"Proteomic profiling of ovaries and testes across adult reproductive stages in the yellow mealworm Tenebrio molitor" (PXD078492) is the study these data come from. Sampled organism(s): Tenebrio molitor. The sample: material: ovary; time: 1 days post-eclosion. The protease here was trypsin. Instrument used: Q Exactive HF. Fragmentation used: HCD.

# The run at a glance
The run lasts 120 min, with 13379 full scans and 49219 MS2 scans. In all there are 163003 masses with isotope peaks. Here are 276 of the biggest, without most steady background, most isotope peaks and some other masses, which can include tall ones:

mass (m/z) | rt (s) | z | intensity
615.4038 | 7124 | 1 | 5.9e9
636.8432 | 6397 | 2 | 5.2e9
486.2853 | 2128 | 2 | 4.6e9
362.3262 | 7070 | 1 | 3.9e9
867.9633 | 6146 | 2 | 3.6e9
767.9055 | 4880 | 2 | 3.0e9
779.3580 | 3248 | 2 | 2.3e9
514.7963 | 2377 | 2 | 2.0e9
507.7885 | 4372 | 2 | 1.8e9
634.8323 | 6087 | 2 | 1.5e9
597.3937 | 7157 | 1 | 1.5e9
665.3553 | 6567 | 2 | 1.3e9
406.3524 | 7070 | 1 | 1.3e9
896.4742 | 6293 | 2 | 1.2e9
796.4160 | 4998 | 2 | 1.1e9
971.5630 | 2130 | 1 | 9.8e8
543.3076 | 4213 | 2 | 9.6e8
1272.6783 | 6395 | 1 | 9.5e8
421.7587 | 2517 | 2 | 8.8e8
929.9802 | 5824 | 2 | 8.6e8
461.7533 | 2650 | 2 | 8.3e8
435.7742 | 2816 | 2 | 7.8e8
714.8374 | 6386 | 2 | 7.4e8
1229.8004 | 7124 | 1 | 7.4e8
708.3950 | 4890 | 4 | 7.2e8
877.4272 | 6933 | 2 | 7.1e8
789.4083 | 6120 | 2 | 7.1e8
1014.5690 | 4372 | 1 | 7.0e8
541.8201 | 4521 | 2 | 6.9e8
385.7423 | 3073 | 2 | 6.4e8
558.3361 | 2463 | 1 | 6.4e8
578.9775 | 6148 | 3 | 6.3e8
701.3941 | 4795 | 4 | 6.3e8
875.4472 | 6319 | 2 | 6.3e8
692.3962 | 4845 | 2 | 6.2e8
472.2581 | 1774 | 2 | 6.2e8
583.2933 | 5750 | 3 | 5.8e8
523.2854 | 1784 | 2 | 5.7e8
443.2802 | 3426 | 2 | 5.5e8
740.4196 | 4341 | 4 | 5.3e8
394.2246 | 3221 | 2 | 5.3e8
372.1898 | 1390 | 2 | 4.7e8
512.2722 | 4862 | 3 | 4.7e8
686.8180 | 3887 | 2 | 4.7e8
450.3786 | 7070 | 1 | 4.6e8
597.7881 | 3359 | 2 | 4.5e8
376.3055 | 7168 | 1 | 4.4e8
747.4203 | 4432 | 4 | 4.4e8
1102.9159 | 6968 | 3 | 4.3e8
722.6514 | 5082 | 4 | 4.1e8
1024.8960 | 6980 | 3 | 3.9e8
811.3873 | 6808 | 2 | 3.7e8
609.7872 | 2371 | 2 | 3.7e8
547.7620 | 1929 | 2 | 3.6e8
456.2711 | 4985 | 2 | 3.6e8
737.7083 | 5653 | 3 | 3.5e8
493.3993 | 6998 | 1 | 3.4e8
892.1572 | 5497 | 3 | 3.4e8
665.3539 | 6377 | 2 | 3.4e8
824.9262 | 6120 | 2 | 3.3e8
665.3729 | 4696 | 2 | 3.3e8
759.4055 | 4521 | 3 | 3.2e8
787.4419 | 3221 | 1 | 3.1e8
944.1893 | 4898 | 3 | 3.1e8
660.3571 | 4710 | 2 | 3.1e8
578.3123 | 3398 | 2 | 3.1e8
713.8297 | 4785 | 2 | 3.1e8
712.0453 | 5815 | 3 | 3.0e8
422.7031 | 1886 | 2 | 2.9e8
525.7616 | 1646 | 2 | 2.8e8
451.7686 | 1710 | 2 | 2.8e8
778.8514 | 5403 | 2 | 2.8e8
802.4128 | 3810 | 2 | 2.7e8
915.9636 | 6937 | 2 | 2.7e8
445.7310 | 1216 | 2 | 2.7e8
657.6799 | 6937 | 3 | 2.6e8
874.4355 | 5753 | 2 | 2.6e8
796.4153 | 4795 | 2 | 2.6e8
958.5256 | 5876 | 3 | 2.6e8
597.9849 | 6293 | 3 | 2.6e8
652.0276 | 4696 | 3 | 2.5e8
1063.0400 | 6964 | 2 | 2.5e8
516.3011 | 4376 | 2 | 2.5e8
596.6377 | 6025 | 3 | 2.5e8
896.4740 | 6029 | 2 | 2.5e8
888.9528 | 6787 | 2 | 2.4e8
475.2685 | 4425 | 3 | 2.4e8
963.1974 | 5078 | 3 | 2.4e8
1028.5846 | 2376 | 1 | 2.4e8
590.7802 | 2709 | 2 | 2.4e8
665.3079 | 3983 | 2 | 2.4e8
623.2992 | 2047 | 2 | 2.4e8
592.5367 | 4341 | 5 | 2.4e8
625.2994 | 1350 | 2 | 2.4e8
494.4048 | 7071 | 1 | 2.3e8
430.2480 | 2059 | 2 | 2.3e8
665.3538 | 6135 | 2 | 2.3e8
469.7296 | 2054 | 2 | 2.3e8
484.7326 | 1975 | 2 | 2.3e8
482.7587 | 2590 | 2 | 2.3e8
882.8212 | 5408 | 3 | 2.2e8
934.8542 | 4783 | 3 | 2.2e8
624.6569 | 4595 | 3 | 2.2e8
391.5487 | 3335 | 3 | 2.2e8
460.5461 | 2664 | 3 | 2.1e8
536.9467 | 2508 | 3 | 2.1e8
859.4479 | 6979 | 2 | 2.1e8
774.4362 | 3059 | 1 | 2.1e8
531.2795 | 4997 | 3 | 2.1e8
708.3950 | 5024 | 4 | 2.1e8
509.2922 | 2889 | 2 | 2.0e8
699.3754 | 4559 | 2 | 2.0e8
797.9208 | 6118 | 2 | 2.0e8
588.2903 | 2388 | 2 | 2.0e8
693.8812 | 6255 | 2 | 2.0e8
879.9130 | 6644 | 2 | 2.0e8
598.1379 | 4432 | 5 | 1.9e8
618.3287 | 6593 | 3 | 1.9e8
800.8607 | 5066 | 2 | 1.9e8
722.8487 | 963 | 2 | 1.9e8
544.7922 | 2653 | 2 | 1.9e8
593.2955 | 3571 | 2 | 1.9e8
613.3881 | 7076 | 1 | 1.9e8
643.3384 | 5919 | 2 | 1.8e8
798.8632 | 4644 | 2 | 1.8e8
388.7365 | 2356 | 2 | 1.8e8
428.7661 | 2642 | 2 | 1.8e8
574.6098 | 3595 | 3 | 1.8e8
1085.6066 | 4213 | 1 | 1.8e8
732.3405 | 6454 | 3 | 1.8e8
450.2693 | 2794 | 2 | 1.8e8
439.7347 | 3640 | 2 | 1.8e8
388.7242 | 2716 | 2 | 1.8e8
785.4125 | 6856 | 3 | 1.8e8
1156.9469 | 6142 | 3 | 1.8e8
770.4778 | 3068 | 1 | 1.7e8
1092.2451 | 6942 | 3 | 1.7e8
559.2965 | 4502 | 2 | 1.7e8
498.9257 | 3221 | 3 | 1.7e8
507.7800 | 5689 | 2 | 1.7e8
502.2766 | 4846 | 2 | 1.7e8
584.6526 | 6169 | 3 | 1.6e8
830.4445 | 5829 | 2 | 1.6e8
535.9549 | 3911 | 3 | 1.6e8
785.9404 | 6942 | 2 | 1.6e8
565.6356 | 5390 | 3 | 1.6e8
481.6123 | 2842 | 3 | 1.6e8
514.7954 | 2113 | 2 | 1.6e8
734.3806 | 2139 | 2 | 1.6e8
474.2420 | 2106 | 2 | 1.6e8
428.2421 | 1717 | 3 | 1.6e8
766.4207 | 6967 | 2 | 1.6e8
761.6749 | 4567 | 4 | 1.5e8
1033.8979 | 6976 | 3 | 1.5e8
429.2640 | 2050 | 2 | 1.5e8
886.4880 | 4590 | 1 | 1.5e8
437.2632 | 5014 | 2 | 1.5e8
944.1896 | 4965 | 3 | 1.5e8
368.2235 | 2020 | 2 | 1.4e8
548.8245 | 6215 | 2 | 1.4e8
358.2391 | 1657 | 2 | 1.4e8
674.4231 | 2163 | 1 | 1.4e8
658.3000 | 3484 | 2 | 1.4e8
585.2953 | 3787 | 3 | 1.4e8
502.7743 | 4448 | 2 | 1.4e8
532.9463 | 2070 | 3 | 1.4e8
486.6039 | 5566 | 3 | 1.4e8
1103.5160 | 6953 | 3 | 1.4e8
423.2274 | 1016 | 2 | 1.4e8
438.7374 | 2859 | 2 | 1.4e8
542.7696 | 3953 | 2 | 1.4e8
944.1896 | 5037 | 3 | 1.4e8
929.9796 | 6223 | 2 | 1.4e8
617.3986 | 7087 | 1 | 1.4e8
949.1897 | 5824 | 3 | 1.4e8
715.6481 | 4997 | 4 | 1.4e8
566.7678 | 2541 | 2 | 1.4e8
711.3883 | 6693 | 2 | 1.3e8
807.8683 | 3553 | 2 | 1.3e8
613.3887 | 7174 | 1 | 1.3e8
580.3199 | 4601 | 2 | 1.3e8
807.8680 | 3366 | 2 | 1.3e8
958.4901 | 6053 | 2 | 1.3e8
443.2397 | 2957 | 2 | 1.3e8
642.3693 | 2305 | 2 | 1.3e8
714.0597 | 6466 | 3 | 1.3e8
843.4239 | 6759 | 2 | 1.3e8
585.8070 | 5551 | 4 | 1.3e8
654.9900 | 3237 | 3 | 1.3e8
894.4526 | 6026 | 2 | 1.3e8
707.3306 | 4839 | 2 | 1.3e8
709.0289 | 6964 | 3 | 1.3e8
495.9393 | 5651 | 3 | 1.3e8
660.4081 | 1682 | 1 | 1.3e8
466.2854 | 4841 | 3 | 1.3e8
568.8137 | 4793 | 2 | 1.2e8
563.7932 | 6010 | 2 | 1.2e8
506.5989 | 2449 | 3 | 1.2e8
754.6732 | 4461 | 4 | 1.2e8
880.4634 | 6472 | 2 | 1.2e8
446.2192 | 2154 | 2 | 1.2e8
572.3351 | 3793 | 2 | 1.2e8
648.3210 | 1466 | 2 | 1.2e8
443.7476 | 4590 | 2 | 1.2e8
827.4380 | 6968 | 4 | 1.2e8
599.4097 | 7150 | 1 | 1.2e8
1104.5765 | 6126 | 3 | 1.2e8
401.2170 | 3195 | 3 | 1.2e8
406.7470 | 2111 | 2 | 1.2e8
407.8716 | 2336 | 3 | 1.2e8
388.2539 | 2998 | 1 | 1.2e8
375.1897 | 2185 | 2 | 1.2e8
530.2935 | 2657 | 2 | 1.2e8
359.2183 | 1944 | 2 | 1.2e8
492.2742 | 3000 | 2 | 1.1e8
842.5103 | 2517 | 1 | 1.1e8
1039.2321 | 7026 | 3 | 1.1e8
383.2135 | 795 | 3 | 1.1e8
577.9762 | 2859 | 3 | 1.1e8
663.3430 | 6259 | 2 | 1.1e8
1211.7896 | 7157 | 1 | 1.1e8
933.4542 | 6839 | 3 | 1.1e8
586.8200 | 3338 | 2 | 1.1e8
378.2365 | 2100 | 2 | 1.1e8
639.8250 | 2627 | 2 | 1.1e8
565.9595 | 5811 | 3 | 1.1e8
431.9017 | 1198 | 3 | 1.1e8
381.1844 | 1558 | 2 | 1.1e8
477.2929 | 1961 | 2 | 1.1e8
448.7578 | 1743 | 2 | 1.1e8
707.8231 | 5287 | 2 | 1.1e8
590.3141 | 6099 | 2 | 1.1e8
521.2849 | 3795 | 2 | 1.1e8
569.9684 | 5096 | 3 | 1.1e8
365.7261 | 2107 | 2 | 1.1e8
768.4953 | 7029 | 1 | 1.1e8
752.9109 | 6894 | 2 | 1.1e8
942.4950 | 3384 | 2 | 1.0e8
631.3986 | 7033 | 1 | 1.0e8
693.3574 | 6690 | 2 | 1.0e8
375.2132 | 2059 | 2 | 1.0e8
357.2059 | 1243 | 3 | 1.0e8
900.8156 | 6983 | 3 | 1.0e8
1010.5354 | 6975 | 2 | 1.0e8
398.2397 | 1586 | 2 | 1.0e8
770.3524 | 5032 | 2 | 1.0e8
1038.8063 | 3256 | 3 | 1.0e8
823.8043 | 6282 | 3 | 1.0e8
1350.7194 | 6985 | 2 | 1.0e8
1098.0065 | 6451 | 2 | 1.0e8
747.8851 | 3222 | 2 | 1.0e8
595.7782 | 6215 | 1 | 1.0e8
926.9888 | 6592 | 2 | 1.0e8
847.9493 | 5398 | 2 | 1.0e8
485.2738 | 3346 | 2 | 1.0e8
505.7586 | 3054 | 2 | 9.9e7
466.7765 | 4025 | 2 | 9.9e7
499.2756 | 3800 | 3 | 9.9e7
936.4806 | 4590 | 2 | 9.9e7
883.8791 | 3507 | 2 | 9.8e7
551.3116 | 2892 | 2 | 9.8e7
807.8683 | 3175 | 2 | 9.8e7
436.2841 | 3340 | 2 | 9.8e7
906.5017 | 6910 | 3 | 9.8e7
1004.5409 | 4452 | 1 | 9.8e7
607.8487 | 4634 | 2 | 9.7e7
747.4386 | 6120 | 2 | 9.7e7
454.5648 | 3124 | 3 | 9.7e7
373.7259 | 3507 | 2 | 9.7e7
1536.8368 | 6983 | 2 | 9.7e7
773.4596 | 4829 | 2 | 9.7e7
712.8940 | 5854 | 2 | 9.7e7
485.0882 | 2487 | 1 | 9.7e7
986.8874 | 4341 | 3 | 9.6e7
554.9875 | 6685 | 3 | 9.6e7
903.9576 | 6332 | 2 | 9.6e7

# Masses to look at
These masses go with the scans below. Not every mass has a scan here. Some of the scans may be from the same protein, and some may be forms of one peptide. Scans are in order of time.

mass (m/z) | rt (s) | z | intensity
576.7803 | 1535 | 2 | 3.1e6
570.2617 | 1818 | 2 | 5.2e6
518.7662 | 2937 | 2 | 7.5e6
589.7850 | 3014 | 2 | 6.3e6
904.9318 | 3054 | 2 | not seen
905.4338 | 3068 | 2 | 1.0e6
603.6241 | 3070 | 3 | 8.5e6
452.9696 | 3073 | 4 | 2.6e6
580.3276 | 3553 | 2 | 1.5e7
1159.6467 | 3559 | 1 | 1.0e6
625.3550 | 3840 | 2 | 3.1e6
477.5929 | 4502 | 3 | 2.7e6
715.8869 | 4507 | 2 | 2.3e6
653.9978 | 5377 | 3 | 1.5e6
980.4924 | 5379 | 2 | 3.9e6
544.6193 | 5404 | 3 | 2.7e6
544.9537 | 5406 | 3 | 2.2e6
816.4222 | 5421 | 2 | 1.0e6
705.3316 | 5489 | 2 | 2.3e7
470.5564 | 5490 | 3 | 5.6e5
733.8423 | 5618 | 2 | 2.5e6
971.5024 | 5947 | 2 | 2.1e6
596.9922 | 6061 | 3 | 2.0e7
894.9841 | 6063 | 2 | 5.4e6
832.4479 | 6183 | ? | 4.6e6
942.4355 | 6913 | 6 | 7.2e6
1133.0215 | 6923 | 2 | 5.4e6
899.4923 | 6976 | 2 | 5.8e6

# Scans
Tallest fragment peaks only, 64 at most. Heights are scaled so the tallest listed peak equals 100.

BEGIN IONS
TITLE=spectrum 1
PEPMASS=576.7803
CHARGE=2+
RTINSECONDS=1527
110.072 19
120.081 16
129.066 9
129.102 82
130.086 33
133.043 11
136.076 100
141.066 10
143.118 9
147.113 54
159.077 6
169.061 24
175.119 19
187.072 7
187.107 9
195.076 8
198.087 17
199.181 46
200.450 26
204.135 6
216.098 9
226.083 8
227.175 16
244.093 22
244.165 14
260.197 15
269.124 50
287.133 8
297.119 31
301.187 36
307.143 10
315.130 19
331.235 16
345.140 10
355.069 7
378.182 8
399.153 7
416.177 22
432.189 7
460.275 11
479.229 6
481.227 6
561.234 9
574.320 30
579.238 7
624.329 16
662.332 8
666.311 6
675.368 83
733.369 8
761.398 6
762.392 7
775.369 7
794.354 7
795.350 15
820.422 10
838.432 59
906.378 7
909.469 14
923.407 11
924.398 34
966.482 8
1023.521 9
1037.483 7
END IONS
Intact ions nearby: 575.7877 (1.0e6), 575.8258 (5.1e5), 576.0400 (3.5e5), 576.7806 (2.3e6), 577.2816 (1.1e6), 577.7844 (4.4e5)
Peak identities: 147.113 [y1+ +K]; 260.197 [y2+ +I]; 331.235 [y3+ +A]; 460.275 [y4+ +E]; 574.320 [y5+ +N]; 675.368 [y6+ +T]; 838.432 [y7+ +Y]; 909.469 [y8+ +A]; 966.482 [y9+ +G]; 1023.521 [y10+ +G]; 187.072 [b2+ +EG]; 244.093 [b3+ +G]; 315.130 [b4+ +A]; 579.238 [b6+ +YT]; 129.102 [y1-H2O+]; 130.086 [y1-NH3+]; 820.422 [y7-H2O+]; 169.061 [b2-H2O+]; 226.083 [b3-H2O+]; 297.119 [b4-H2O+]; 561.234 [b6-H2O+]; 159.077 [a2+]; 216.098 [a3+]; 287.133 [a4+]; 129.066 [int GA]; 345.140 [int TNE]; 416.177 [int TNEA]; 136.076 [immonium Y]
Proposed sequence: EGGAYTNEAIK [99%]
Protein: VWFC domain-containing protein (GEV33_007864, A0A8J6LBW8)

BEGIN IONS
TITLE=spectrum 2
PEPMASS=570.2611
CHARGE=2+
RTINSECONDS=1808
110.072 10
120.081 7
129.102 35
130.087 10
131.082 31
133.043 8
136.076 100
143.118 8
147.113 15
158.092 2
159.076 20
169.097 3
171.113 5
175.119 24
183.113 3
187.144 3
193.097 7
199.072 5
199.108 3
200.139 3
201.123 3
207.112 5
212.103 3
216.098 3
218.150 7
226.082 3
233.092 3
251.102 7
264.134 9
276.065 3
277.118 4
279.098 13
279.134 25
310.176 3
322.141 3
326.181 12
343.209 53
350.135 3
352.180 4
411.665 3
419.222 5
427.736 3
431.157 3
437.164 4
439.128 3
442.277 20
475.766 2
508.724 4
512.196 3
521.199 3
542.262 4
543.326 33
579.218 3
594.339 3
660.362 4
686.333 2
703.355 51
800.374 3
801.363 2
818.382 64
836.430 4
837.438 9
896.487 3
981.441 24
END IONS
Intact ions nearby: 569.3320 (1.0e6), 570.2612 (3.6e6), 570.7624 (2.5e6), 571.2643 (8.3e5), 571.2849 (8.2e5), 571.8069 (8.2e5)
Peak identities: 175.119 [y1+ +R]; 343.209 [y3+ +PA]; 442.277 [y4+ +V]; 543.326 [y5+ +T]; 703.355 [y6+ +C(cam)]; 352.180 [y6++]; 818.382 [y7+ +D]; 981.441 [y8+ +Y]; 159.076 [b2+ +SA]; 322.141 [b3+ +Y]; 437.164 [b4+ +D]; 158.092 [y1-NH3+]; 326.181 [y3-NH3+]; 686.333 [y6-NH3+]; 800.374 [y7-H2O+]; 801.363 [y7-NH3+]; 131.082 [a2+]; 169.097 [int PA]; 183.113 [int TV-H2O]; 201.123 [int TV]; 251.102 [int YD-CO]; 276.065 [int DC(cam)]; 279.098 [int YD]; 350.135 [int AYD]; 439.128 [int YDC(cam)]; 133.043 [immonium C(cam)]; 136.076 [immonium Y]
Proposed sequence: SAYDC(cam)TVPAR [99%]
Protein: Uncharacterized protein (GEV33_008960, A0A8J6L9L3)

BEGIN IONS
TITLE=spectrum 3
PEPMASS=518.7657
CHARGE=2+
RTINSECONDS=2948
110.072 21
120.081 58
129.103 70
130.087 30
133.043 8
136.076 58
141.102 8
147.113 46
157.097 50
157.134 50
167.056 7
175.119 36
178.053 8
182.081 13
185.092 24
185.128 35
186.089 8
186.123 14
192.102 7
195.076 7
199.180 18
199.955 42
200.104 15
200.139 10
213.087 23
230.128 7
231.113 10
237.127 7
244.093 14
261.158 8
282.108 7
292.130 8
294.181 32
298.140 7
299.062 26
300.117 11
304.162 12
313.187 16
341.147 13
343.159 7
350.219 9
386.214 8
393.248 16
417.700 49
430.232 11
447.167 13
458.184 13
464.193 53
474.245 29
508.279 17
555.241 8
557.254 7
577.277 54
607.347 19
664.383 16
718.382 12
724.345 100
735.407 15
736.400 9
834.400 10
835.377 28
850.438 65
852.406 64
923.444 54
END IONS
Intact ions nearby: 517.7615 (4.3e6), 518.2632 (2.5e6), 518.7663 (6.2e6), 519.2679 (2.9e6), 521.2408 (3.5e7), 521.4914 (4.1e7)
Peak identities: 175.119 [y1+ +R]; 304.162 [y2+ +E]; 464.193 [y3+ +C(cam)]; 577.277 [y4+ +I]; 724.345 [y5+ +F]; 852.406 [y6+ +Q]; 923.444 [y7+ +A]; 185.128 [b2+ +IA]; 313.187 [b3+ +Q]; 447.167 [y3-NH3+]; 834.400 [y6-H2O+]; 835.377 [y6-NH3+]; 417.700 [y6-H2O++]; 157.134 [a2+]; 200.104 [int AQ]; 261.158 [int FI]; 120.081 [immonium F]; 133.043 [immonium C(cam)]
Proposed sequence: IAQFIC(cam)ER [99%]
Protein: Uncharacterized protein (GEV33_008960, A0A8J6L9L3)

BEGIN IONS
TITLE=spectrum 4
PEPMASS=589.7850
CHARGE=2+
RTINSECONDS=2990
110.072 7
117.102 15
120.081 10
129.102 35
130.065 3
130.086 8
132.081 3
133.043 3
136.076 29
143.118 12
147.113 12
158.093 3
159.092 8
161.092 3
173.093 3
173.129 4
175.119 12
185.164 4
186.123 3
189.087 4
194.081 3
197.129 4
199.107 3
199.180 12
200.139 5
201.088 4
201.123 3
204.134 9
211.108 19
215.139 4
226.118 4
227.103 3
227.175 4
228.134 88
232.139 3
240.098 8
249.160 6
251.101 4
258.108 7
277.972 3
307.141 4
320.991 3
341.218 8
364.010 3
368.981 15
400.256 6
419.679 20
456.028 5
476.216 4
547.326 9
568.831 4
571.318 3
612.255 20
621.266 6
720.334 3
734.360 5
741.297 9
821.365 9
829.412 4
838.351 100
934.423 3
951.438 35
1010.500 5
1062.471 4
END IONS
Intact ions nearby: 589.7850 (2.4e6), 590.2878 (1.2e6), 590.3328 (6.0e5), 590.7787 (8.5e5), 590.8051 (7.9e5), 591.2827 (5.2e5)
Peak identities: 175.119 [y1+ +R]; 232.139 [y2+ +G]; 612.255 [y5+ +GC(cam)Y]; 741.297 [y6+ +E]; 838.351 [y7+ +P]; 419.679 [y7++]; 951.438 [y8+ +L]; 476.216 [y8++]; 228.134 [b2+ +VQ]; 341.218 [b3+ +L]; 158.093 [y1-NH3+]; 1062.471 [y9-NH3+]; 211.108 [b2-NH3+]; 200.139 [a2+]; 199.107 [int PE-CO]; 227.103 [int PE]; 133.043 [immonium C(cam)]; 136.076 [immonium Y]
Proposed sequence: VQLPEGC(cam)YGR [99%]
Protein: Uncharacterized protein (GEV33_008960, A0A8J6L9L3)

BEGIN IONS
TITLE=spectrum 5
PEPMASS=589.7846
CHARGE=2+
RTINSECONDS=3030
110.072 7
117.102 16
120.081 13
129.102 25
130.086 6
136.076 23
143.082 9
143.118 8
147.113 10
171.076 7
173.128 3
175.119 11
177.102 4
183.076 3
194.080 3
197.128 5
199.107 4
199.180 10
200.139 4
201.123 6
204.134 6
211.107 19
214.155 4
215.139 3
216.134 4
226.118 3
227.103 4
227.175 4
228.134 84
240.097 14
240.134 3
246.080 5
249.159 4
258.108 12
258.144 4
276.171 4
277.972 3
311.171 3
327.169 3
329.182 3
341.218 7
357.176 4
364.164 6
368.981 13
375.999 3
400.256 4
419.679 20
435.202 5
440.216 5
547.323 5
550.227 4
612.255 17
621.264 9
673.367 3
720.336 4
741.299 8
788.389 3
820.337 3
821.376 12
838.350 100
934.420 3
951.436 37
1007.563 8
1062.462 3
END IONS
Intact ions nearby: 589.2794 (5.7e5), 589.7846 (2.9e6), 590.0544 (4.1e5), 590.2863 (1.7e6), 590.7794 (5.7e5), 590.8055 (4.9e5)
Same precursor as scan 4. The peaks in common include scan 4's b2+, b3+, y1+, y5+, y6+, y7+, y7++ and y8+.
Peak identities: 175.119 [y1+ +R]; 612.255 [y5+]; 741.299 [y6+ +E]; 838.350 [y7+ +P]; 419.679 [y7++]; 951.436 [y8+ +L]; 228.134 [b2+ +VQ]; 341.218 [b3+ +L]; 820.337 [y7-H2O+]; 1062.462 [y9-NH3+]; 211.107 [b2-NH3+]; 200.139 [a2+]; 199.107 [int PE-CO]; 227.103 [int PE]; 136.076 [immonium Y]
Proposed sequence: VQLPEGC(cam)YGR [99%]
Protein: Uncharacterized protein (GEV33_008960, A0A8J6L9L3)

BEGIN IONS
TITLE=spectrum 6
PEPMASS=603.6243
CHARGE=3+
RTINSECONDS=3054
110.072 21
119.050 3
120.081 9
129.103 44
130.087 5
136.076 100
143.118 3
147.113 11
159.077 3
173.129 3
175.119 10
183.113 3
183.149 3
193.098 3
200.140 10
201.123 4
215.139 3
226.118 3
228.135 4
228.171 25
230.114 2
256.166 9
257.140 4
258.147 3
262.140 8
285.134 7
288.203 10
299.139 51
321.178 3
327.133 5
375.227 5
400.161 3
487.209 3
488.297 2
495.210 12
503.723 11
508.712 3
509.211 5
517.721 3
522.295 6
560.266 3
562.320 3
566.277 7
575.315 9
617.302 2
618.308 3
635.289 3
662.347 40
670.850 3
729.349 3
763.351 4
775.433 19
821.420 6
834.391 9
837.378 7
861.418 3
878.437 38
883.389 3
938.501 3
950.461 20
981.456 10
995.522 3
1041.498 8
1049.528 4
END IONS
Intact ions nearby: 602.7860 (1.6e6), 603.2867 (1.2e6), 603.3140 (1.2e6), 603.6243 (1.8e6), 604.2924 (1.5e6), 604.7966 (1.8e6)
Peak identities: 175.119 [y1+ +R]; 288.203 [y2+ +L]; 575.315 [y5+ +SAE]; 662.347 [y6+ +S]; 775.433 [y7+ +I]; 938.501 [y8+ +Y]; 995.522 [y9+ +G]; 285.134 [b2+ +HF]; 400.161 [b3+ +D]; 517.721 [b9++]; 508.712 [b9-H2O++]; 509.211 [b9-NH3++]; 257.140 [a2+]; 110.072 [immonium H]; 120.081 [immonium F]; 136.076 [immonium Y]
Proposed sequence: HFDKDGNGYISSAELR [99%]
Protein: Uncharacterized protein (GEV33_008960, A0A8J6L9L3)
Likely also present: YYGGNQFIDK [z=2] - 147.113 [y1+]; 262.140 [y2+]; 327.133 [b2+]; 375.227 [y3+]; 522.295 [y4+]; 821.420 [y7+]; 878.437 [y8+]; 1041.498 [y9+]

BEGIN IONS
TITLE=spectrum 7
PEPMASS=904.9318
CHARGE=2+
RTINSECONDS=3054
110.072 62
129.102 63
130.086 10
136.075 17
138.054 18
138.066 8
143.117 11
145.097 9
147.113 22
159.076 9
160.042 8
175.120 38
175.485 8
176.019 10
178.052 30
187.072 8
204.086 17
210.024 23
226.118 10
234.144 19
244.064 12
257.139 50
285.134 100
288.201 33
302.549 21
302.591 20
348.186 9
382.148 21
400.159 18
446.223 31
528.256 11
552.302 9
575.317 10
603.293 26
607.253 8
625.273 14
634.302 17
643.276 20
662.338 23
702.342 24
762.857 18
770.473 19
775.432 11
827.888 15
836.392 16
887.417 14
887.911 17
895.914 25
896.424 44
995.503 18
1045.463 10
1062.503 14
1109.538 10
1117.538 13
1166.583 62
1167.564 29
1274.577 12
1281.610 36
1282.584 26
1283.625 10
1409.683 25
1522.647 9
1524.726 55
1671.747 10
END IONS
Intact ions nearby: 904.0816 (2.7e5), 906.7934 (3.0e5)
The same neutral mass as scan 6, in a different charge state and at about the same time. The peaks in common include that scan's b2+, b3+, y1+, y2+, y5+, y6+, y7+ and y9+.
Peak identities: 175.120 [y1+ +R]; 288.201 [y2+ +L]; 575.317 [y5+ +SAE]; 662.338 [y6+ +S]; 775.432 [y7+ +I]; 995.503 [y9+ +GY]; 1109.538 [y10+ +N]; 1166.583 [y11+ +G]; 1281.610 [y12+ +D]; 1409.683 [y13+ +K]; 1524.726 [y14+ +D]; 762.857 [y14++]; 836.392 [y15++ +F]; 285.134 [b2+ +HF]; 400.159 [b3+ +D]; 528.256 [b4+ +K]; 643.276 [b5+ +D]; 827.888 [y15-NH3++]; 382.148 [b3-H2O+]; 625.273 [b5-H2O+]; 257.139 [a2+]; 895.914 [precursor-H2O++]; 896.424 [precursor-NH3++]; 159.076 [int SA]; 110.072 [immonium H]; 136.075 [immonium Y]
Proposed sequence: HFDKDGNGYISSAELR [99%]
Protein: Uncharacterized protein (GEV33_008960, A0A8J6L9L3)

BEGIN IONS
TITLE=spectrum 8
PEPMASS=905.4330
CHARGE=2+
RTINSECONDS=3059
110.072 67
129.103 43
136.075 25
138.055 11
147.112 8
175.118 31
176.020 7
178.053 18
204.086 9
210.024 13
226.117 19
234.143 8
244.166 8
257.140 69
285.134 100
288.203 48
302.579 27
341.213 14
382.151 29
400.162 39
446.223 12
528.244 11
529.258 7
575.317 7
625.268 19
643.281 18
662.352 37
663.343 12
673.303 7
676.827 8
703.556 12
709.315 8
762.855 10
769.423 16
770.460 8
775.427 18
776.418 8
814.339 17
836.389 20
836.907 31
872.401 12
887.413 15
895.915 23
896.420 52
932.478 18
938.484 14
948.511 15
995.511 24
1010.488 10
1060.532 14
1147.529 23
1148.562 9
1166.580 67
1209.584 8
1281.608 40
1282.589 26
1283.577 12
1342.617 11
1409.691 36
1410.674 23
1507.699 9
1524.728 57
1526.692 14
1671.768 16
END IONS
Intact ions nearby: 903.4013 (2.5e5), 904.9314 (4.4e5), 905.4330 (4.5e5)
Peak identities: 175.118 [y1+ +R]; 288.203 [y2+ +L]; 575.317 [y5+ +SAE]; 662.352 [y6+ +S]; 775.427 [y7+ +I]; 938.484 [y8+ +Y]; 995.511 [y9+ +G]; 1166.580 [y11+ +GN]; 1281.608 [y12+ +D]; 1409.691 [y13+ +K]; 1524.728 [y14+ +D]; 762.855 [y14++]; 1671.768 [y15+ +F]; 836.389 [y15++]; 285.134 [b2+ +HF]; 400.162 [b3+ +D]; 643.281 [b5+ +KD]; 814.339 [b7+ +GN]; 1147.529 [b10+ +GYI]; 1148.562 [y11-H2O+]; 1507.699 [y14-NH3+]; 382.151 [b3-H2O+]; 625.268 [b5-H2O+]; 257.140 [a2+]; 895.915 [precursor-H2O++]; 896.420 [precursor-NH3++]; 110.072 [immonium H]; 136.075 [immonium Y]
Proposed sequence: HFDKDGNGYISSAELR selected as M+1 [99%]
Protein: Uncharacterized protein (GEV33_008960, A0A8J6L9L3)

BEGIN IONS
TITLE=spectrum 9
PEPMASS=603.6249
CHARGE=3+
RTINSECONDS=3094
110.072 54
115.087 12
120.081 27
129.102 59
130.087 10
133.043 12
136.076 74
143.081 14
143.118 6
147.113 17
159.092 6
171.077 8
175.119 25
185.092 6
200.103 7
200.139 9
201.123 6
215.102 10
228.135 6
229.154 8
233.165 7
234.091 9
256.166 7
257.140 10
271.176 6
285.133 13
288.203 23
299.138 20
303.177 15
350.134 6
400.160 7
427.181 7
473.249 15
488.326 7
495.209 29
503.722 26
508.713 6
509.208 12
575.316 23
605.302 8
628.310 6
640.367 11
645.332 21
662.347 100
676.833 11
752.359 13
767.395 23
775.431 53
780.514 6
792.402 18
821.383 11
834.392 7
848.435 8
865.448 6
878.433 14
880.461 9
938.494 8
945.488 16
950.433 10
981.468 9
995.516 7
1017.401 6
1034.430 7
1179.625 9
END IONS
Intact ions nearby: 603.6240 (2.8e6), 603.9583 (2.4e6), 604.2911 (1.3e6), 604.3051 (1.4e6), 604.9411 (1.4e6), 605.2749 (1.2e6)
The same precursor as scan 6. Shared peaks include scan 6's b3+, y1+, y2+, y5+, y6+, y7+, y8+ and y9+.
Peak identities: 175.119 [y1+ +R]; 288.203 [y2+ +L]; 575.316 [y5+ +SAE]; 662.347 [y6+ +S]; 775.431 [y7+ +I]; 938.494 [y8+ +Y]; 995.516 [y9+ +G]; 285.133 [b2+ +HF]; 400.160 [b3+ +D]; 1034.430 [b9+]; 271.176 [y2-NH3+]; 427.181 [b8-H2O++]; 1017.401 [b9-NH3+]; 508.713 [b9-H2O++]; 509.208 [b9-NH3++]; 257.140 [a2+]; 201.123 [int IS]; 110.072 [immonium H]; 120.081 [immonium F]; 136.076 [immonium Y]
Proposed sequence: HFDKDGNGYISSAELR [99%]
Protein: Uncharacterized protein (GEV33_008960, A0A8J6L9L3)

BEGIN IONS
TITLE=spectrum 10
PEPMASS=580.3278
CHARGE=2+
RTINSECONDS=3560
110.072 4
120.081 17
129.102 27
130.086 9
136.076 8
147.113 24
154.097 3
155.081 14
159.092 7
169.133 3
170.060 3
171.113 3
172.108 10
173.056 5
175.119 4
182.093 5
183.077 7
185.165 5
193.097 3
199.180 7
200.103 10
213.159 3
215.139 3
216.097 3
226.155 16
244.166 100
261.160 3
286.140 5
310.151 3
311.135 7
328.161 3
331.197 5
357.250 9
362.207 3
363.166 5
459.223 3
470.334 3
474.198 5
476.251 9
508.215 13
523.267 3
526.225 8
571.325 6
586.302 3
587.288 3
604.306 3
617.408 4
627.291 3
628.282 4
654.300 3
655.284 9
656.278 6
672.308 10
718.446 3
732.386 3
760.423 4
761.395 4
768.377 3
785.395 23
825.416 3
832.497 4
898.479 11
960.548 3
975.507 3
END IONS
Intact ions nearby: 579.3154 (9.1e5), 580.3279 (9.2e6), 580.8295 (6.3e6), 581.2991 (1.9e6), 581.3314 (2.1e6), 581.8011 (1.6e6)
Peak identities: 147.113 [y1+ +K]; 244.166 [y2+ +P]; 357.250 [y3+ +I]; 470.334 [y4+ +L]; 617.408 [y5+ +F]; 718.446 [y6+ +T]; 832.497 [y7+ +N]; 960.548 [y8+ +Q]; 200.103 [b2+ +QA]; 328.161 [b3+ +Q]; 129.102 [y1-H2O+]; 130.086 [y1-NH3+]; 226.155 [y2-H2O+]; 182.093 [b2-H2O+]; 183.077 [b2-NH3+]; 310.151 [b3-H2O+]; 311.135 [b3-NH3+]; 526.225 [b5-NH3+]; 672.308 [b6-H2O+]; 785.395 [b7-H2O+]; 898.479 [b8-H2O+]; 172.108 [a2+]; 571.325 [precursor-H2O++]; 216.097 [int NT]; 261.160 [int FL]; 362.207 [int TFL]; 363.166 [int NTF]; 476.251 [int NTFL]; 120.081 [immonium F]
Proposed sequence: QAQNTFLIPK [99%]
Protein: VWFC domain-containing protein (GEV33_007864, A0A8J6LBW8)

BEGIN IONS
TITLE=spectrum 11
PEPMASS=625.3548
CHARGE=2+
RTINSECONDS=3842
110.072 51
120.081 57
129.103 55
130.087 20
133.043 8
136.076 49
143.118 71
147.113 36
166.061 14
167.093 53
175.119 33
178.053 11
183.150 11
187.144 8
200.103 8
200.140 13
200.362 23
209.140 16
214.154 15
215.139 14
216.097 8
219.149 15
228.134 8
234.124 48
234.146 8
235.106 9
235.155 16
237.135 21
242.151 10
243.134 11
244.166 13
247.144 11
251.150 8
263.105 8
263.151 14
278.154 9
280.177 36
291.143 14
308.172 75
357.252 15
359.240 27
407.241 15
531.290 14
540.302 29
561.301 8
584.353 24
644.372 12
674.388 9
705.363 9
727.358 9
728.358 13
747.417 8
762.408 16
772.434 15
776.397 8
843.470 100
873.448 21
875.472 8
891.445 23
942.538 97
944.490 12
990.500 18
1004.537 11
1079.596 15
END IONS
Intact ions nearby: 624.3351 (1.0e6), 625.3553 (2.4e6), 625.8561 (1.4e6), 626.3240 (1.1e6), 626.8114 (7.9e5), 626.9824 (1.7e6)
Peak identities: 175.119 [y1+ +R]; 359.240 [y3+ +AL]; 531.290 [y5+ +GD]; 644.372 [y6+ +I]; 772.434 [y7+ +Q]; 843.470 [y8+ +A]; 942.538 [y9+ +V]; 1079.596 [y10+ +H]; 540.302 [y10++]; 308.172 [b2+ +(cam)-IH]; 407.241 [b3+ +V]; 944.490 [b9-H2O+]; 143.118 [a1+]; 280.177 [a2+]; 200.103 [int AQ]; 209.140 [int HV-CO]; 214.154 [int QI-CO]; 237.135 [int HV]; 242.151 [int QI]; 110.072 [immonium H]
Proposed sequence: (cam)-IHVAQIGDALR [75%]
Protein: Uncharacterized protein (GEV33_008960, A0A8J6L9L3), if the peptide is right

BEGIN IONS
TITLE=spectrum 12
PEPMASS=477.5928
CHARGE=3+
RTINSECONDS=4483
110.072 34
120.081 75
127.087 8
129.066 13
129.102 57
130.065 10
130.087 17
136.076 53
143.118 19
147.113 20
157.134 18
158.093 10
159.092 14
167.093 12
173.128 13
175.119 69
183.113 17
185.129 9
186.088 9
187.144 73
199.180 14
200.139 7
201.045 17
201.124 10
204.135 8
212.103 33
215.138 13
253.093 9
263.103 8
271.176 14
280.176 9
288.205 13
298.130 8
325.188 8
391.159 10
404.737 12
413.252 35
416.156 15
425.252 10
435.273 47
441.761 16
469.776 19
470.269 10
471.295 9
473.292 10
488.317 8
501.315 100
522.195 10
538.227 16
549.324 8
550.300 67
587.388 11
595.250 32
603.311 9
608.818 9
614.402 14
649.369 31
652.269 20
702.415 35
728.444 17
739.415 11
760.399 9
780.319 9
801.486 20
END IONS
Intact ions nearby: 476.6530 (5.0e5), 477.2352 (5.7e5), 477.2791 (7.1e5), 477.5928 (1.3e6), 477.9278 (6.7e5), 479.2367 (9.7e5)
Peak identities: 175.119 [y1+ +R]; 288.205 [y2+ +I]; 488.317 [y4+ +VT]; 587.388 [y5+ +V]; 702.415 [y6+ +D]; 801.486 [y7+ +V]; 469.776 [y8++ +H]; 608.818 [y10++ +YD]; 215.138 [b2+ +TL]; 158.093 [y1-NH3+]; 271.176 [y2-NH3+]; 471.295 [y4-NH3+]; 187.144 [a2+]; 416.156 [int YDH]; 110.072 [immonium H]; 136.076 [immonium Y]
Proposed sequence: TLYDHVDVVTIR [99%]
Protein: Isocitrate dehydrogenase [NAD] subunit, mitochondrial (GEV33_013194, A0A8J6H7N2)

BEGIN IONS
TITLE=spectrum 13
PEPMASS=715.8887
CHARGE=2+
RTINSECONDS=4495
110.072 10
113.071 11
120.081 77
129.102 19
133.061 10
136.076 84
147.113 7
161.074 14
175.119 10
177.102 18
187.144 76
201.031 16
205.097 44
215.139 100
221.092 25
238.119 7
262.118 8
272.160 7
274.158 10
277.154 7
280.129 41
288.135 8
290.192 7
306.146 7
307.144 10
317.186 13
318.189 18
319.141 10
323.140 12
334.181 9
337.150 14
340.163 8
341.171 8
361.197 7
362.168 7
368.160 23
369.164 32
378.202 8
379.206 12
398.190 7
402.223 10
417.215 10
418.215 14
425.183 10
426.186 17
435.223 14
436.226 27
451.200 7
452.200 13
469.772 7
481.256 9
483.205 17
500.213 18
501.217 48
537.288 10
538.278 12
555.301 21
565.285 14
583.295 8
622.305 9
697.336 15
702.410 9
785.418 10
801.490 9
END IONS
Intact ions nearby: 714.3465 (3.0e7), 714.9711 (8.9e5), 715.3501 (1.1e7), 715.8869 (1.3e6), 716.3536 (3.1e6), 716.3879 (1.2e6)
Same neutral mass as scan 12, in a different charge state and at about the same time. The peaks in common include that scan's b2+, y1+, y6+, y7+ and y8++.
Peak identities: 175.119 [y1+ +R]; 702.410 [y6+]; 801.490 [y7+ +V]; 469.772 [y8++ +H]; 215.139 [b2+ +TL]; 378.202 [b3+ +Y]; 187.144 [a2+]; 110.072 [immonium H]; 136.076 [immonium Y]
Proposed sequence: TLYDHVDVVTIR [95%]
Protein: Isocitrate dehydrogenase [NAD] subunit, mitochondrial (GEV33_013194, A0A8J6H7N2)

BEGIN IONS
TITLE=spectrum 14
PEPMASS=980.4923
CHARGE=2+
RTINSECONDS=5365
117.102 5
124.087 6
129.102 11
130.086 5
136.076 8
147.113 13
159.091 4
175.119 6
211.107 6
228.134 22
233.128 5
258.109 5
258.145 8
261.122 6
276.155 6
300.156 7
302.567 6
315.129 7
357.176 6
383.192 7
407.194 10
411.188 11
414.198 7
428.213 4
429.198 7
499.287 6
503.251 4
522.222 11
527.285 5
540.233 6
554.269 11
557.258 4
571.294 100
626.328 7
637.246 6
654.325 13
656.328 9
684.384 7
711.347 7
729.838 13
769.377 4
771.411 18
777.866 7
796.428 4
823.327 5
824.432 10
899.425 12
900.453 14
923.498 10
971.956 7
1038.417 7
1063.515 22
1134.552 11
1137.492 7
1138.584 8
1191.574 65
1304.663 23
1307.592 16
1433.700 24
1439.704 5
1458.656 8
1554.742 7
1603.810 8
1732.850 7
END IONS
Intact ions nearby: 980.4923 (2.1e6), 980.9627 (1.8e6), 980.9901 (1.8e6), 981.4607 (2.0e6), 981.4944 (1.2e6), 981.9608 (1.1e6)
Peak identities: 175.119 [y1+ +R]; 571.294 [y5+]; 684.384 [y6+ +I]; 771.411 [y7+ +S]; 900.453 [y8+ +E]; 1063.515 [y9+ +Y]; 1134.552 [y10+ +A]; 1191.574 [y11+ +G]; 1304.663 [y12+ +I]; 1433.700 [y13+ +E]; 1603.810 [y15+ +GI]; 1732.850 [y16+ +E]; 228.134 [b2+ +VQ]; 357.176 [b3+ +E]; 414.198 [b4+ +G]; 527.285 [b5+ +I]; 656.328 [b6+ +E]; 554.269 [y5-NH3+]; 211.107 [b2-NH3+]; 499.287 [a5+]; 258.109 [int QE]; 300.156 [int EGI]; 315.129 [int QEG]; 428.213 [int QEGI]; 429.198 [int EGIE]; 136.076 [immonium Y]
Proposed sequence: VQEGIEIGAYESIPGNQR [99%]
Protein: VWFC domain-containing protein (GEV33_007864, A0A8J6LBW8)

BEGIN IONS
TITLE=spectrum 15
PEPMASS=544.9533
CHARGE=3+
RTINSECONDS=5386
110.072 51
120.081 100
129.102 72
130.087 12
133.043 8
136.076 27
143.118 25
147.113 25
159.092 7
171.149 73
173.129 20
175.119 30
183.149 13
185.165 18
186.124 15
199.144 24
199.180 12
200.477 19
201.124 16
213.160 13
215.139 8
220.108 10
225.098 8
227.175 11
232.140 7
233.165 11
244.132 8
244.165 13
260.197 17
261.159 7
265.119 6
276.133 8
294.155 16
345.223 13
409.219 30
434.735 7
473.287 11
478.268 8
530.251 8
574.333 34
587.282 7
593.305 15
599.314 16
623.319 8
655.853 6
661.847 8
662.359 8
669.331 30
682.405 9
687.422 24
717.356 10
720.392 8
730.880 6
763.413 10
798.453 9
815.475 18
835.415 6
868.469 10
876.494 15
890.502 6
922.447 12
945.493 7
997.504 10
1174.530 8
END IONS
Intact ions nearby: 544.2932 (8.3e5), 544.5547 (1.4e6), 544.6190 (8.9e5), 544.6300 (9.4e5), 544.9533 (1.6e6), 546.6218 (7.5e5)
Peak identities: 147.113 [y1+ +K]; 260.197 [y2+ +I]; 720.392 [y6+]; 835.415 [y7+ +D]; 922.447 [y8+ +S]; 587.282 [y10++ +NH]; 717.356 [y12++ +LF]; 199.144 [b2+ +VV]; 129.102 [y1-H2O+]; 130.087 [y1-NH3+]; 171.149 [a2+]; 110.072 [immonium H]; 120.081 [immonium F]
Proposed sequence: VVLFNHSDSPFEIK selected as M+1 [98%]
Protein: Uncharacterized protein (GEV33_008960, A0A8J6L9L3)

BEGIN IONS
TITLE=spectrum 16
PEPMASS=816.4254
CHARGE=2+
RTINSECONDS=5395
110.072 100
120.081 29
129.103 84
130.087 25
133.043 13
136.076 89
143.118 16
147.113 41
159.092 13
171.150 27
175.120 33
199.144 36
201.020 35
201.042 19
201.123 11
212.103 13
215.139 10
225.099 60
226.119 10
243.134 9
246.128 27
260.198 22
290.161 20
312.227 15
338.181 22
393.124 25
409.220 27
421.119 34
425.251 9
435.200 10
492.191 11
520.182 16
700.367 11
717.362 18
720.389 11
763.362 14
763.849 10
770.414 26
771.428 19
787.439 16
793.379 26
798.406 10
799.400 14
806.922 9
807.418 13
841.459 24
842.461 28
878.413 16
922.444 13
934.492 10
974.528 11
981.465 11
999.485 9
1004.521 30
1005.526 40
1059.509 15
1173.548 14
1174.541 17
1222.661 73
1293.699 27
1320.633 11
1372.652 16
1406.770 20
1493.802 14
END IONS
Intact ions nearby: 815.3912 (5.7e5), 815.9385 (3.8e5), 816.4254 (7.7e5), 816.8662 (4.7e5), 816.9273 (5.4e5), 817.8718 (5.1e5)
Peak identities: 147.113 [y1+ +K]; 260.198 [y2+ +I]; 720.389 [y6+]; 922.444 [y8+ +SD]; 1059.509 [y9+ +H]; 1173.548 [y10+ +N]; 1320.633 [y11+ +F]; 717.362 [y12++ +L]; 199.144 [b2+ +VV]; 312.227 [b3+ +L]; 999.485 [b9+]; 1372.652 [b12+ +PFE]; 129.103 [y1-H2O+]; 130.087 [y1-NH3+]; 981.465 [b9-H2O+]; 171.150 [a2+]; 807.418 [precursor-H2O++]; 110.072 [immonium H]; 120.081 [immonium F]; 1174.541 [y10+ isotope]
Proposed sequence: VVLFNHSDSPFEIK [99%]
Protein: Uncharacterized protein (GEV33_008960, A0A8J6L9L3)

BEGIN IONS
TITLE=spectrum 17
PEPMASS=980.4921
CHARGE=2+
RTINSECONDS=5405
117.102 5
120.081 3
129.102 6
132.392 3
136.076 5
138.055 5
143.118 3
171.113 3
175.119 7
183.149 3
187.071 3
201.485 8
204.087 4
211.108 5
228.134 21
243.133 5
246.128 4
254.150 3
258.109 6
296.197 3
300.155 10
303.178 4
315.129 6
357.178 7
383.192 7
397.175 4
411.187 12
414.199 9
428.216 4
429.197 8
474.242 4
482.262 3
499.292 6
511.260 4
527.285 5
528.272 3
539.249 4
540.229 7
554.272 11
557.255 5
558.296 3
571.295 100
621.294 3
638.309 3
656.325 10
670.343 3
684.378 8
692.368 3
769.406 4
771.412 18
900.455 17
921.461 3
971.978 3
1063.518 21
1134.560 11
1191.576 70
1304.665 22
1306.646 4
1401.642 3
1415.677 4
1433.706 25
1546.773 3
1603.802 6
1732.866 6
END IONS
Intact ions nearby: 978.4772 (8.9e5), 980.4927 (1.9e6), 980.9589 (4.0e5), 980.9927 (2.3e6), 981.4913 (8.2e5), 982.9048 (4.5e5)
The same precursor as scan 14. The peaks in common include scan 14's y8+, y9+, y10+, y11+, y12+, y13+, y15+ and y16+.
Peak identities: 175.119 [y1+ +R]; 303.178 [y2+ +Q]; 474.242 [y4+ +GN]; 571.295 [y5+ +P]; 684.378 [y6+ +I]; 771.412 [y7+ +S]; 900.455 [y8+ +E]; 1063.518 [y9+ +Y]; 1134.560 [y10+ +A]; 1191.576 [y11+ +G]; 1304.665 [y12+ +I]; 1433.706 [y13+ +E]; 1546.773 [y14+ +I]; 1603.802 [y15+ +G]; 1732.866 [y16+ +E]; 228.134 [b2+ +VQ]; 357.178 [b3+ +E]; 414.199 [b4+ +G]; 527.285 [b5+ +I]; 656.325 [b6+ +E]; 769.406 [b7+ +I]; 554.272 [y5-NH3+]; 1415.677 [y13-H2O+]; 211.108 [b2-NH3+]; 397.175 [b4-NH3+]; 638.309 [b6-H2O+]; 971.978 [precursor-NH3++]; 143.118 [int GI-CO]; 171.113 [int GI]; 187.071 [int EG]; 243.133 [int IE]; 258.109 [int QE]; 300.155 [int EGI]; 315.129 [int QEG]; 428.216 [int QEGI]; 429.197 [int EGIE]; 136.076 [immonium Y]
Proposed sequence: VQEGIEIGAYESIPGNQR [99%]
Protein: VWFC domain-containing protein (GEV33_007864, A0A8J6LBW8)

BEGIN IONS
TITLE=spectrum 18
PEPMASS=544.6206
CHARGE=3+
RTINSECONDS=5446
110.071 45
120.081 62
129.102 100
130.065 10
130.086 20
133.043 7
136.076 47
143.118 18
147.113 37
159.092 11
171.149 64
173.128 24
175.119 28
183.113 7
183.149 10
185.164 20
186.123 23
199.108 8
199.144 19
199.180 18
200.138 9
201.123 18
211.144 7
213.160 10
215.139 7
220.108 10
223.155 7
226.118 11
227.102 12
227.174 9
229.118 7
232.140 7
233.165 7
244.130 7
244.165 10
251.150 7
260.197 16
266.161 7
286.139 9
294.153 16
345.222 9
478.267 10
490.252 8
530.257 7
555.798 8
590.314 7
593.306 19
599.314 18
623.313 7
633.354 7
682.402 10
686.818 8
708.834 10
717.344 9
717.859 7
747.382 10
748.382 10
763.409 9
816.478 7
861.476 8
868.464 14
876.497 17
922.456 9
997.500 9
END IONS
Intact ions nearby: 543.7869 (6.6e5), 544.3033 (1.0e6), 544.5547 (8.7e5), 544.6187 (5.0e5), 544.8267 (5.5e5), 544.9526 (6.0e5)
The same neutral mass as scan 16, in a different charge state. Recurring here: scan 16's b2+, y1+, y2+ and y8+.
Peak identities: 147.113 [y1+ +K]; 260.197 [y2+ +I]; 633.354 [y5+ +PFE]; 922.456 [y8+ +SDS]; 530.257 [y9++ +H]; 717.344 [y12++ +LFN]; 199.144 [b2+ +VV]; 686.818 [b12++]; 129.102 [y1-H2O+]; 130.086 [y1-NH3+]; 708.834 [y12-NH3++]; 171.149 [a2+]; 110.071 [immonium H]; 120.081 [immonium F]
Proposed sequence: VVLFNHSDSPFEIK [90%]
Protein: Uncharacterized protein (GEV33_008960, A0A8J6L9L3)

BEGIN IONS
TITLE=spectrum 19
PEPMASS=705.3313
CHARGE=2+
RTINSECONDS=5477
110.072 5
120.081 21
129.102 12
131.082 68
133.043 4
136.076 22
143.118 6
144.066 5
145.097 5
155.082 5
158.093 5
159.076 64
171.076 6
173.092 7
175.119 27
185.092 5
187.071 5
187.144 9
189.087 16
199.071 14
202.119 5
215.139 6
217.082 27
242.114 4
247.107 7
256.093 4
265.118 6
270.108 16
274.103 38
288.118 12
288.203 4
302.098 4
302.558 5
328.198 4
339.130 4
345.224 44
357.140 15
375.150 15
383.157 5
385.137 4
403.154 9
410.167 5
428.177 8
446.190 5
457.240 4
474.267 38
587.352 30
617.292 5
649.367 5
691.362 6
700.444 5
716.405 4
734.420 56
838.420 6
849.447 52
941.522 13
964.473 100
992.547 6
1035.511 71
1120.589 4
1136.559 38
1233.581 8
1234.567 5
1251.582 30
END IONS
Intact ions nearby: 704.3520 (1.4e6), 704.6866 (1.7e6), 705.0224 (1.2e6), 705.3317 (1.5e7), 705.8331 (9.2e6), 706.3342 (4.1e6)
Peak identities: 175.119 [y1+ +R]; 288.203 [y2+ +L]; 345.224 [y3+ +G]; 474.267 [y4+ +E]; 587.352 [y5+ +I]; 734.420 [y6+ +F]; 849.447 [y7+ +D]; 964.473 [y8+ +D]; 1035.511 [y9+ +A]; 1136.559 [y10+ +T]; 1251.582 [y11+ +D]; 159.076 [b2+ +SA]; 274.103 [b3+ +D]; 375.150 [b4+ +T]; 446.190 [b5+ +A]; 158.093 [y1-NH3+]; 328.198 [y3-NH3+]; 457.240 [y4-NH3+]; 716.405 [y6-H2O+]; 1233.581 [y11-H2O+]; 1234.567 [y11-NH3+]; 617.292 [y11-H2O++]; 256.093 [b3-H2O+]; 357.140 [b4-H2O+]; 428.177 [b5-H2O+]; 131.082 [a2+]; 145.097 [int TA-CO]; 155.082 [int TA-H2O]; 173.092 [int TA]; 187.071 [int AD]; 189.087 [int DT-CO]; 199.071 [int DT-H2O]; 217.082 [int DT]; 270.108 [int ADT-H2O]; 288.118 [int ADT]; 302.098 [int ADD]; 120.081 [immonium F]
Proposed sequence: SADTADDFIEGLR [99%]
Protein: Uncharacterized protein (GEV33_008960, A0A8J6L9L3)

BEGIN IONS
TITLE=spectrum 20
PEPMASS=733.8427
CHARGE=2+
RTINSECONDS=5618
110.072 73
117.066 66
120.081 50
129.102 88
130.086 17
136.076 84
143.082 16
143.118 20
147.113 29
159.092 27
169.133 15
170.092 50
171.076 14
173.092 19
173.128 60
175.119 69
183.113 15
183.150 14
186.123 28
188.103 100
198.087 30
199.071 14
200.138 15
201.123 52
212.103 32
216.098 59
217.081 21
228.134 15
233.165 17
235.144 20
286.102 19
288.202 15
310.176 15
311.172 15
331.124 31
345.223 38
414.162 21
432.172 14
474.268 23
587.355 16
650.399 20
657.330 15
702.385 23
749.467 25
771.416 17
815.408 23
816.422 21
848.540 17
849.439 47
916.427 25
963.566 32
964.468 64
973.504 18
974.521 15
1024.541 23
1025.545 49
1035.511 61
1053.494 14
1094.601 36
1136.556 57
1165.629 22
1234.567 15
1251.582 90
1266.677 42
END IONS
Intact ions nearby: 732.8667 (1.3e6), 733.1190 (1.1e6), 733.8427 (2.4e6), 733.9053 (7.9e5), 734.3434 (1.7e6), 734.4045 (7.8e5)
Against scan 19, the neutral mass is about 57.02 Da heavier. Shared peaks include scan 19's y3+, y4+, y5+, y7+, y8+, y9+, y10+ and y11+. Shifted by that mass: scan 19's b2+ to 216.098, b3+ to 331.124, b4+ to 432.172.
Peak identities: 175.119 [y1+ +R]; 288.202 [y2+ +L]; 345.223 [y3+ +G]; 474.268 [y4+ +E]; 587.355 [y5+ +I]; 849.439 [y7+ +DF]; 964.468 [y8+ +D]; 1035.511 [y9+ +A]; 1136.556 [y10+ +T]; 1251.582 [y11+ +D]; 216.098 [b2+ +(cam)-SA]; 331.124 [b3+ +D]; 432.172 [b4+ +T]; 1234.567 [y11-NH3+]; 198.087 [b2-H2O+]; 414.162 [b4-H2O+]; 117.066 [a1+]; 188.103 [a2+]; 173.092 [int TA]; 199.071 [int DT-H2O]; 217.081 [int DT]; 120.081 [immonium F]
Proposed sequence: (cam)-SADTADDFIEGLR [65%]
Protein: Uncharacterized protein (GEV33_008960, A0A8J6L9L3), if the peptide is right

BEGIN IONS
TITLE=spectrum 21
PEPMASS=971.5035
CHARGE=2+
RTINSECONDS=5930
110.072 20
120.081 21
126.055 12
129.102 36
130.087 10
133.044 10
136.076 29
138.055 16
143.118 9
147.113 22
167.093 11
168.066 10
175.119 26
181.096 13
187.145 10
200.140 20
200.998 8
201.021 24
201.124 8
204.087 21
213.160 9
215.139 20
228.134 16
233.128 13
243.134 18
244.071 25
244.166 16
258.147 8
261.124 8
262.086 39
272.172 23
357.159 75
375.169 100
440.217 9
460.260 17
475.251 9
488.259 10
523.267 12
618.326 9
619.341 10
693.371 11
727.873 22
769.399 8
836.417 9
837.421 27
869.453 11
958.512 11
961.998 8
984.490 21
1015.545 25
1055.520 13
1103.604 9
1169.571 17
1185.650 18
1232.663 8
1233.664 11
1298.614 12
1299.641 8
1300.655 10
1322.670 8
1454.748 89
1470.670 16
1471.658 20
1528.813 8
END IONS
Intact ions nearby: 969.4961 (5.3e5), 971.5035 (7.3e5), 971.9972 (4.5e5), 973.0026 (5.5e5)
Peak identities: 147.113 [y1+ +K]; 619.341 [y6+]; 958.512 [y9+ +PEI]; 1015.545 [y10+ +G]; 1185.650 [y12+ +GI]; 1300.655 [y13+ +D]; 1454.748 [y15+ +PG]; 727.873 [y15++]; 262.086 [b2+ +C(cam)T]; 375.169 [b3+ +L]; 488.259 [b4+ +I]; 984.490 [b10+]; 129.102 [y1-H2O+]; 130.087 [y1-NH3+]; 258.147 [y2-NH3+]; 244.071 [b2-H2O+]; 357.159 [b3-H2O+]; 133.044 [a1+]; 460.260 [a4+]; 187.145 [int TL-CO]; 200.140 [int VQ-CO]; 201.124 [int IS]; 215.139 [int TL]; 228.134 [int VQ]; 243.134 [int EI]; 440.217 [int PGDGI]
Proposed sequence: C(cam)TLIPGDGIGPEISASVQK [99%]
Protein: Isocitrate dehydrogenase [NAD] subunit, mitochondrial (GEV33_013194, A0A8J6H7N2)

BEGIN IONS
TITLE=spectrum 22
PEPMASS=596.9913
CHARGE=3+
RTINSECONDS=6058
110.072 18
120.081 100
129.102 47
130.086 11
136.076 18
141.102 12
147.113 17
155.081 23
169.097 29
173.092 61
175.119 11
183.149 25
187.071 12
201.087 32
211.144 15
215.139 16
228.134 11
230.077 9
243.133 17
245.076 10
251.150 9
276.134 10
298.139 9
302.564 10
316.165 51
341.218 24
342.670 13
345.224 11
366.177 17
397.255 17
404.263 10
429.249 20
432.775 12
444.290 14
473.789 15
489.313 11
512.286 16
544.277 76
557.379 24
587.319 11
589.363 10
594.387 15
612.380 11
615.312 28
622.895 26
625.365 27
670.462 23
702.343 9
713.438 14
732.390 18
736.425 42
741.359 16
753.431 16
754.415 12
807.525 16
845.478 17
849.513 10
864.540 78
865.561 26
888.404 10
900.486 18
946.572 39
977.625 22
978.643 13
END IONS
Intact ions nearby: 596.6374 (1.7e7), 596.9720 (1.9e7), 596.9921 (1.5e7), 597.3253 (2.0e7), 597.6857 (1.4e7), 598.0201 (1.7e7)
Peak identities: 175.119 [y1+ +R]; 345.224 [y3+ +VA]; 444.290 [y4+ +V]; 557.379 [y5+ +L]; 670.462 [y6+ +L]; 807.525 [y7+ +H]; 404.263 [y7++]; 864.540 [y8+ +G]; 432.775 [y8++]; 977.625 [y9+ +L]; 489.313 [y9++]; 594.387 [y11++ +PL]; 622.895 [y12++ +G]; 201.087 [b2+ +AE]; 173.092 [a2+]; 110.072 [immonium H]
Proposed sequence: AEDNDGPLLGHLLVVAR [99%]
Protein: Uncharacterized protein (GEV33_008960, A0A8J6L9L3)

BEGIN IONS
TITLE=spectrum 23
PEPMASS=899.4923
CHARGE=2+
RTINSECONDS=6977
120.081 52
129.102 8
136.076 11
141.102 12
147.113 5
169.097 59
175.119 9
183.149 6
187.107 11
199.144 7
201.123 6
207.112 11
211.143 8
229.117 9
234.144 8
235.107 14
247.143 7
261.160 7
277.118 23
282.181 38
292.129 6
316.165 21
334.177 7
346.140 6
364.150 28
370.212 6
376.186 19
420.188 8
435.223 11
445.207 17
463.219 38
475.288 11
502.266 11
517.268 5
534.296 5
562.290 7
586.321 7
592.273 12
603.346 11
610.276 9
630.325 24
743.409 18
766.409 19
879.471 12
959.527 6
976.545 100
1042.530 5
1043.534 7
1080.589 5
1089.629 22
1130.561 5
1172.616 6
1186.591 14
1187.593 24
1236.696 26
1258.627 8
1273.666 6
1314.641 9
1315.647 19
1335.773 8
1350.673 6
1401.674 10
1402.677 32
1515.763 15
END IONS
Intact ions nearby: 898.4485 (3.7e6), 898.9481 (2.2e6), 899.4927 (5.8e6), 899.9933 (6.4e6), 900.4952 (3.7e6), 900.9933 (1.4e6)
Peak identities: 147.113 [y1+ +K]; 234.144 [y2+ +S]; 475.288 [y4+ +QI]; 603.346 [y5+ +Q]; 766.409 [y6+ +Y]; 976.545 [y8+ +PI]; 1089.629 [y9+ +L]; 1236.696 [y10+ +F]; 1335.773 [y11+ +V]; 187.107 [b2+ +VS]; 334.177 [b3+ +F]; 463.219 [b4+ +E]; 562.290 [b5+ +V]; 129.102 [y1-H2O+]; 586.321 [y5-NH3+]; 959.527 [y8-NH3+]; 169.097 [b2-H2O+]; 316.165 [b3-H2O+]; 445.207 [b4-H2O+]; 435.223 [a4+]; 534.296 [a5+]; 183.149 [int LP-CO]; 201.123 [int IS]; 207.112 [int SF-CO]; 211.143 [int LP]; 229.117 [int EV]; 235.107 [int SF]; 247.143 [int VF]; 261.160 [int FL]; 277.118 [int FE]; 292.129 [int YQ]; 346.140 [int SFE-H2O]; 364.150 [int SFE]; 376.186 [int FEV]; 420.188 [int YQQ]; 502.266 [int PIYQ]; 630.325 [int PIYQQ]; 743.409 [int PIYQQI]; 120.081 [immonium F]; 136.076 [immonium Y]
Proposed sequence: VSFEVFLPIYQQISK [99%]
Protein: Uncharacterized protein (GEV33_008960, A0A8J6L9L3)

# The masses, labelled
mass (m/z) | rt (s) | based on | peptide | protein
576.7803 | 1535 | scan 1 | EGGAYTNEAIK | VWFC domain-containing protein (A0A8J6LBW8)
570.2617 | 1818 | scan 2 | SAYDC(cam)TVPAR | Uncharacterized protein (A0A8J6L9L3)
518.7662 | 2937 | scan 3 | IAQFIC(cam)ER | Uncharacterized protein (A0A8J6L9L3)
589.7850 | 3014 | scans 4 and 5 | VQLPEGC(cam)YGR | Uncharacterized protein (A0A8J6L9L3)
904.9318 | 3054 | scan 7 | HFDKDGNGYISSAELR | Uncharacterized protein (A0A8J6L9L3)
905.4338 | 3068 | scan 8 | HFDKDGNGYISSAELR selected as M+1 | Uncharacterized protein (A0A8J6L9L3)
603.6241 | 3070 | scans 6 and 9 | HFDKDGNGYISSAELR | Uncharacterized protein (A0A8J6L9L3)
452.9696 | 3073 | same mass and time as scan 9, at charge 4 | HFDKDGNGYISSAELR | Uncharacterized protein (A0A8J6L9L3)
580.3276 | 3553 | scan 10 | QAQNTFLIPK | VWFC domain-containing protein (A0A8J6LBW8)
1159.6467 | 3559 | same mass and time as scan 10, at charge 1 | QAQNTFLIPK | VWFC domain-containing protein (A0A8J6LBW8)
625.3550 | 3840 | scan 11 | (cam)-IHVAQIGDALR (uncertain) | Uncharacterized protein (A0A8J6L9L3), if the peptide is right
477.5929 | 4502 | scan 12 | TLYDHVDVVTIR | Isocitrate dehydrogenase [NAD] subunit, mitochondrial (A0A8J6H7N2)
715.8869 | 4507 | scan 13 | TLYDHVDVVTIR | Isocitrate dehydrogenase [NAD] subunit, mitochondrial (A0A8J6H7N2)
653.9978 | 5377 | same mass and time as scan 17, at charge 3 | VQEGIEIGAYESIPGNQR | VWFC domain-containing protein (A0A8J6LBW8)
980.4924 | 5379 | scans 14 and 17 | VQEGIEIGAYESIPGNQR | VWFC domain-containing protein (A0A8J6LBW8)
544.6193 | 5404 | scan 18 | VVLFNHSDSPFEIK | Uncharacterized protein (A0A8J6L9L3)
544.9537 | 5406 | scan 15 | VVLFNHSDSPFEIK selected as M+1 | Uncharacterized protein (A0A8J6L9L3)
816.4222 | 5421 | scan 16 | VVLFNHSDSPFEIK | Uncharacterized protein (A0A8J6L9L3)
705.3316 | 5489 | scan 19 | SADTADDFIEGLR | Uncharacterized protein (A0A8J6L9L3)
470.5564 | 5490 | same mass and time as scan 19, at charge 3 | SADTADDFIEGLR | Uncharacterized protein (A0A8J6L9L3)
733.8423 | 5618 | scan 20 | (cam)-SADTADDFIEGLR (uncertain) | Uncharacterized protein (A0A8J6L9L3), if the peptide is right
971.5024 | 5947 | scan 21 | C(cam)TLIPGDGIGPEISASVQK | Isocitrate dehydrogenase [NAD] subunit, mitochondrial (A0A8J6H7N2)
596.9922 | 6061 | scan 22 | AEDNDGPLLGHLLVVAR | Uncharacterized protein (A0A8J6L9L3)
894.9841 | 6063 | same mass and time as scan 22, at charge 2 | AEDNDGPLLGHLLVVAR | Uncharacterized protein (A0A8J6L9L3)
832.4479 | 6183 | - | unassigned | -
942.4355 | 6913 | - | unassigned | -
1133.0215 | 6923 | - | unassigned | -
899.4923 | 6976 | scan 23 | VSFEVFLPIYQQISK | Uncharacterized protein (A0A8J6L9L3)

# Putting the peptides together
- Scans 1, 10, 14 and 17: 3 peptides of VWFC domain-containing protein (GEV33_007864, A0A8J6LBW8). These scans cover residues 884-904 and 911-928 of its 957 residues.
- Scans 2, 3, 4, 5, 6, 7, 8, 9, 15, 16, 18, 19, 22 and 23: 8 peptides of Uncharacterized protein (GEV33_008960, A0A8J6L9L3). These scans cover residues 67-81, 84-112, 193-202, 213-222, 252-265, 270-277 and 362-378 of its 422 residues. Scans 11 and 20 may belong here too.
- Scans 12, 13 and 21: 2 peptides of Isocitrate dehydrogenase [NAD] subunit, mitochondrial (GEV33_013194, A0A8J6H7N2). These scans cover residues 58-76 and 159-170 of its 389 residues.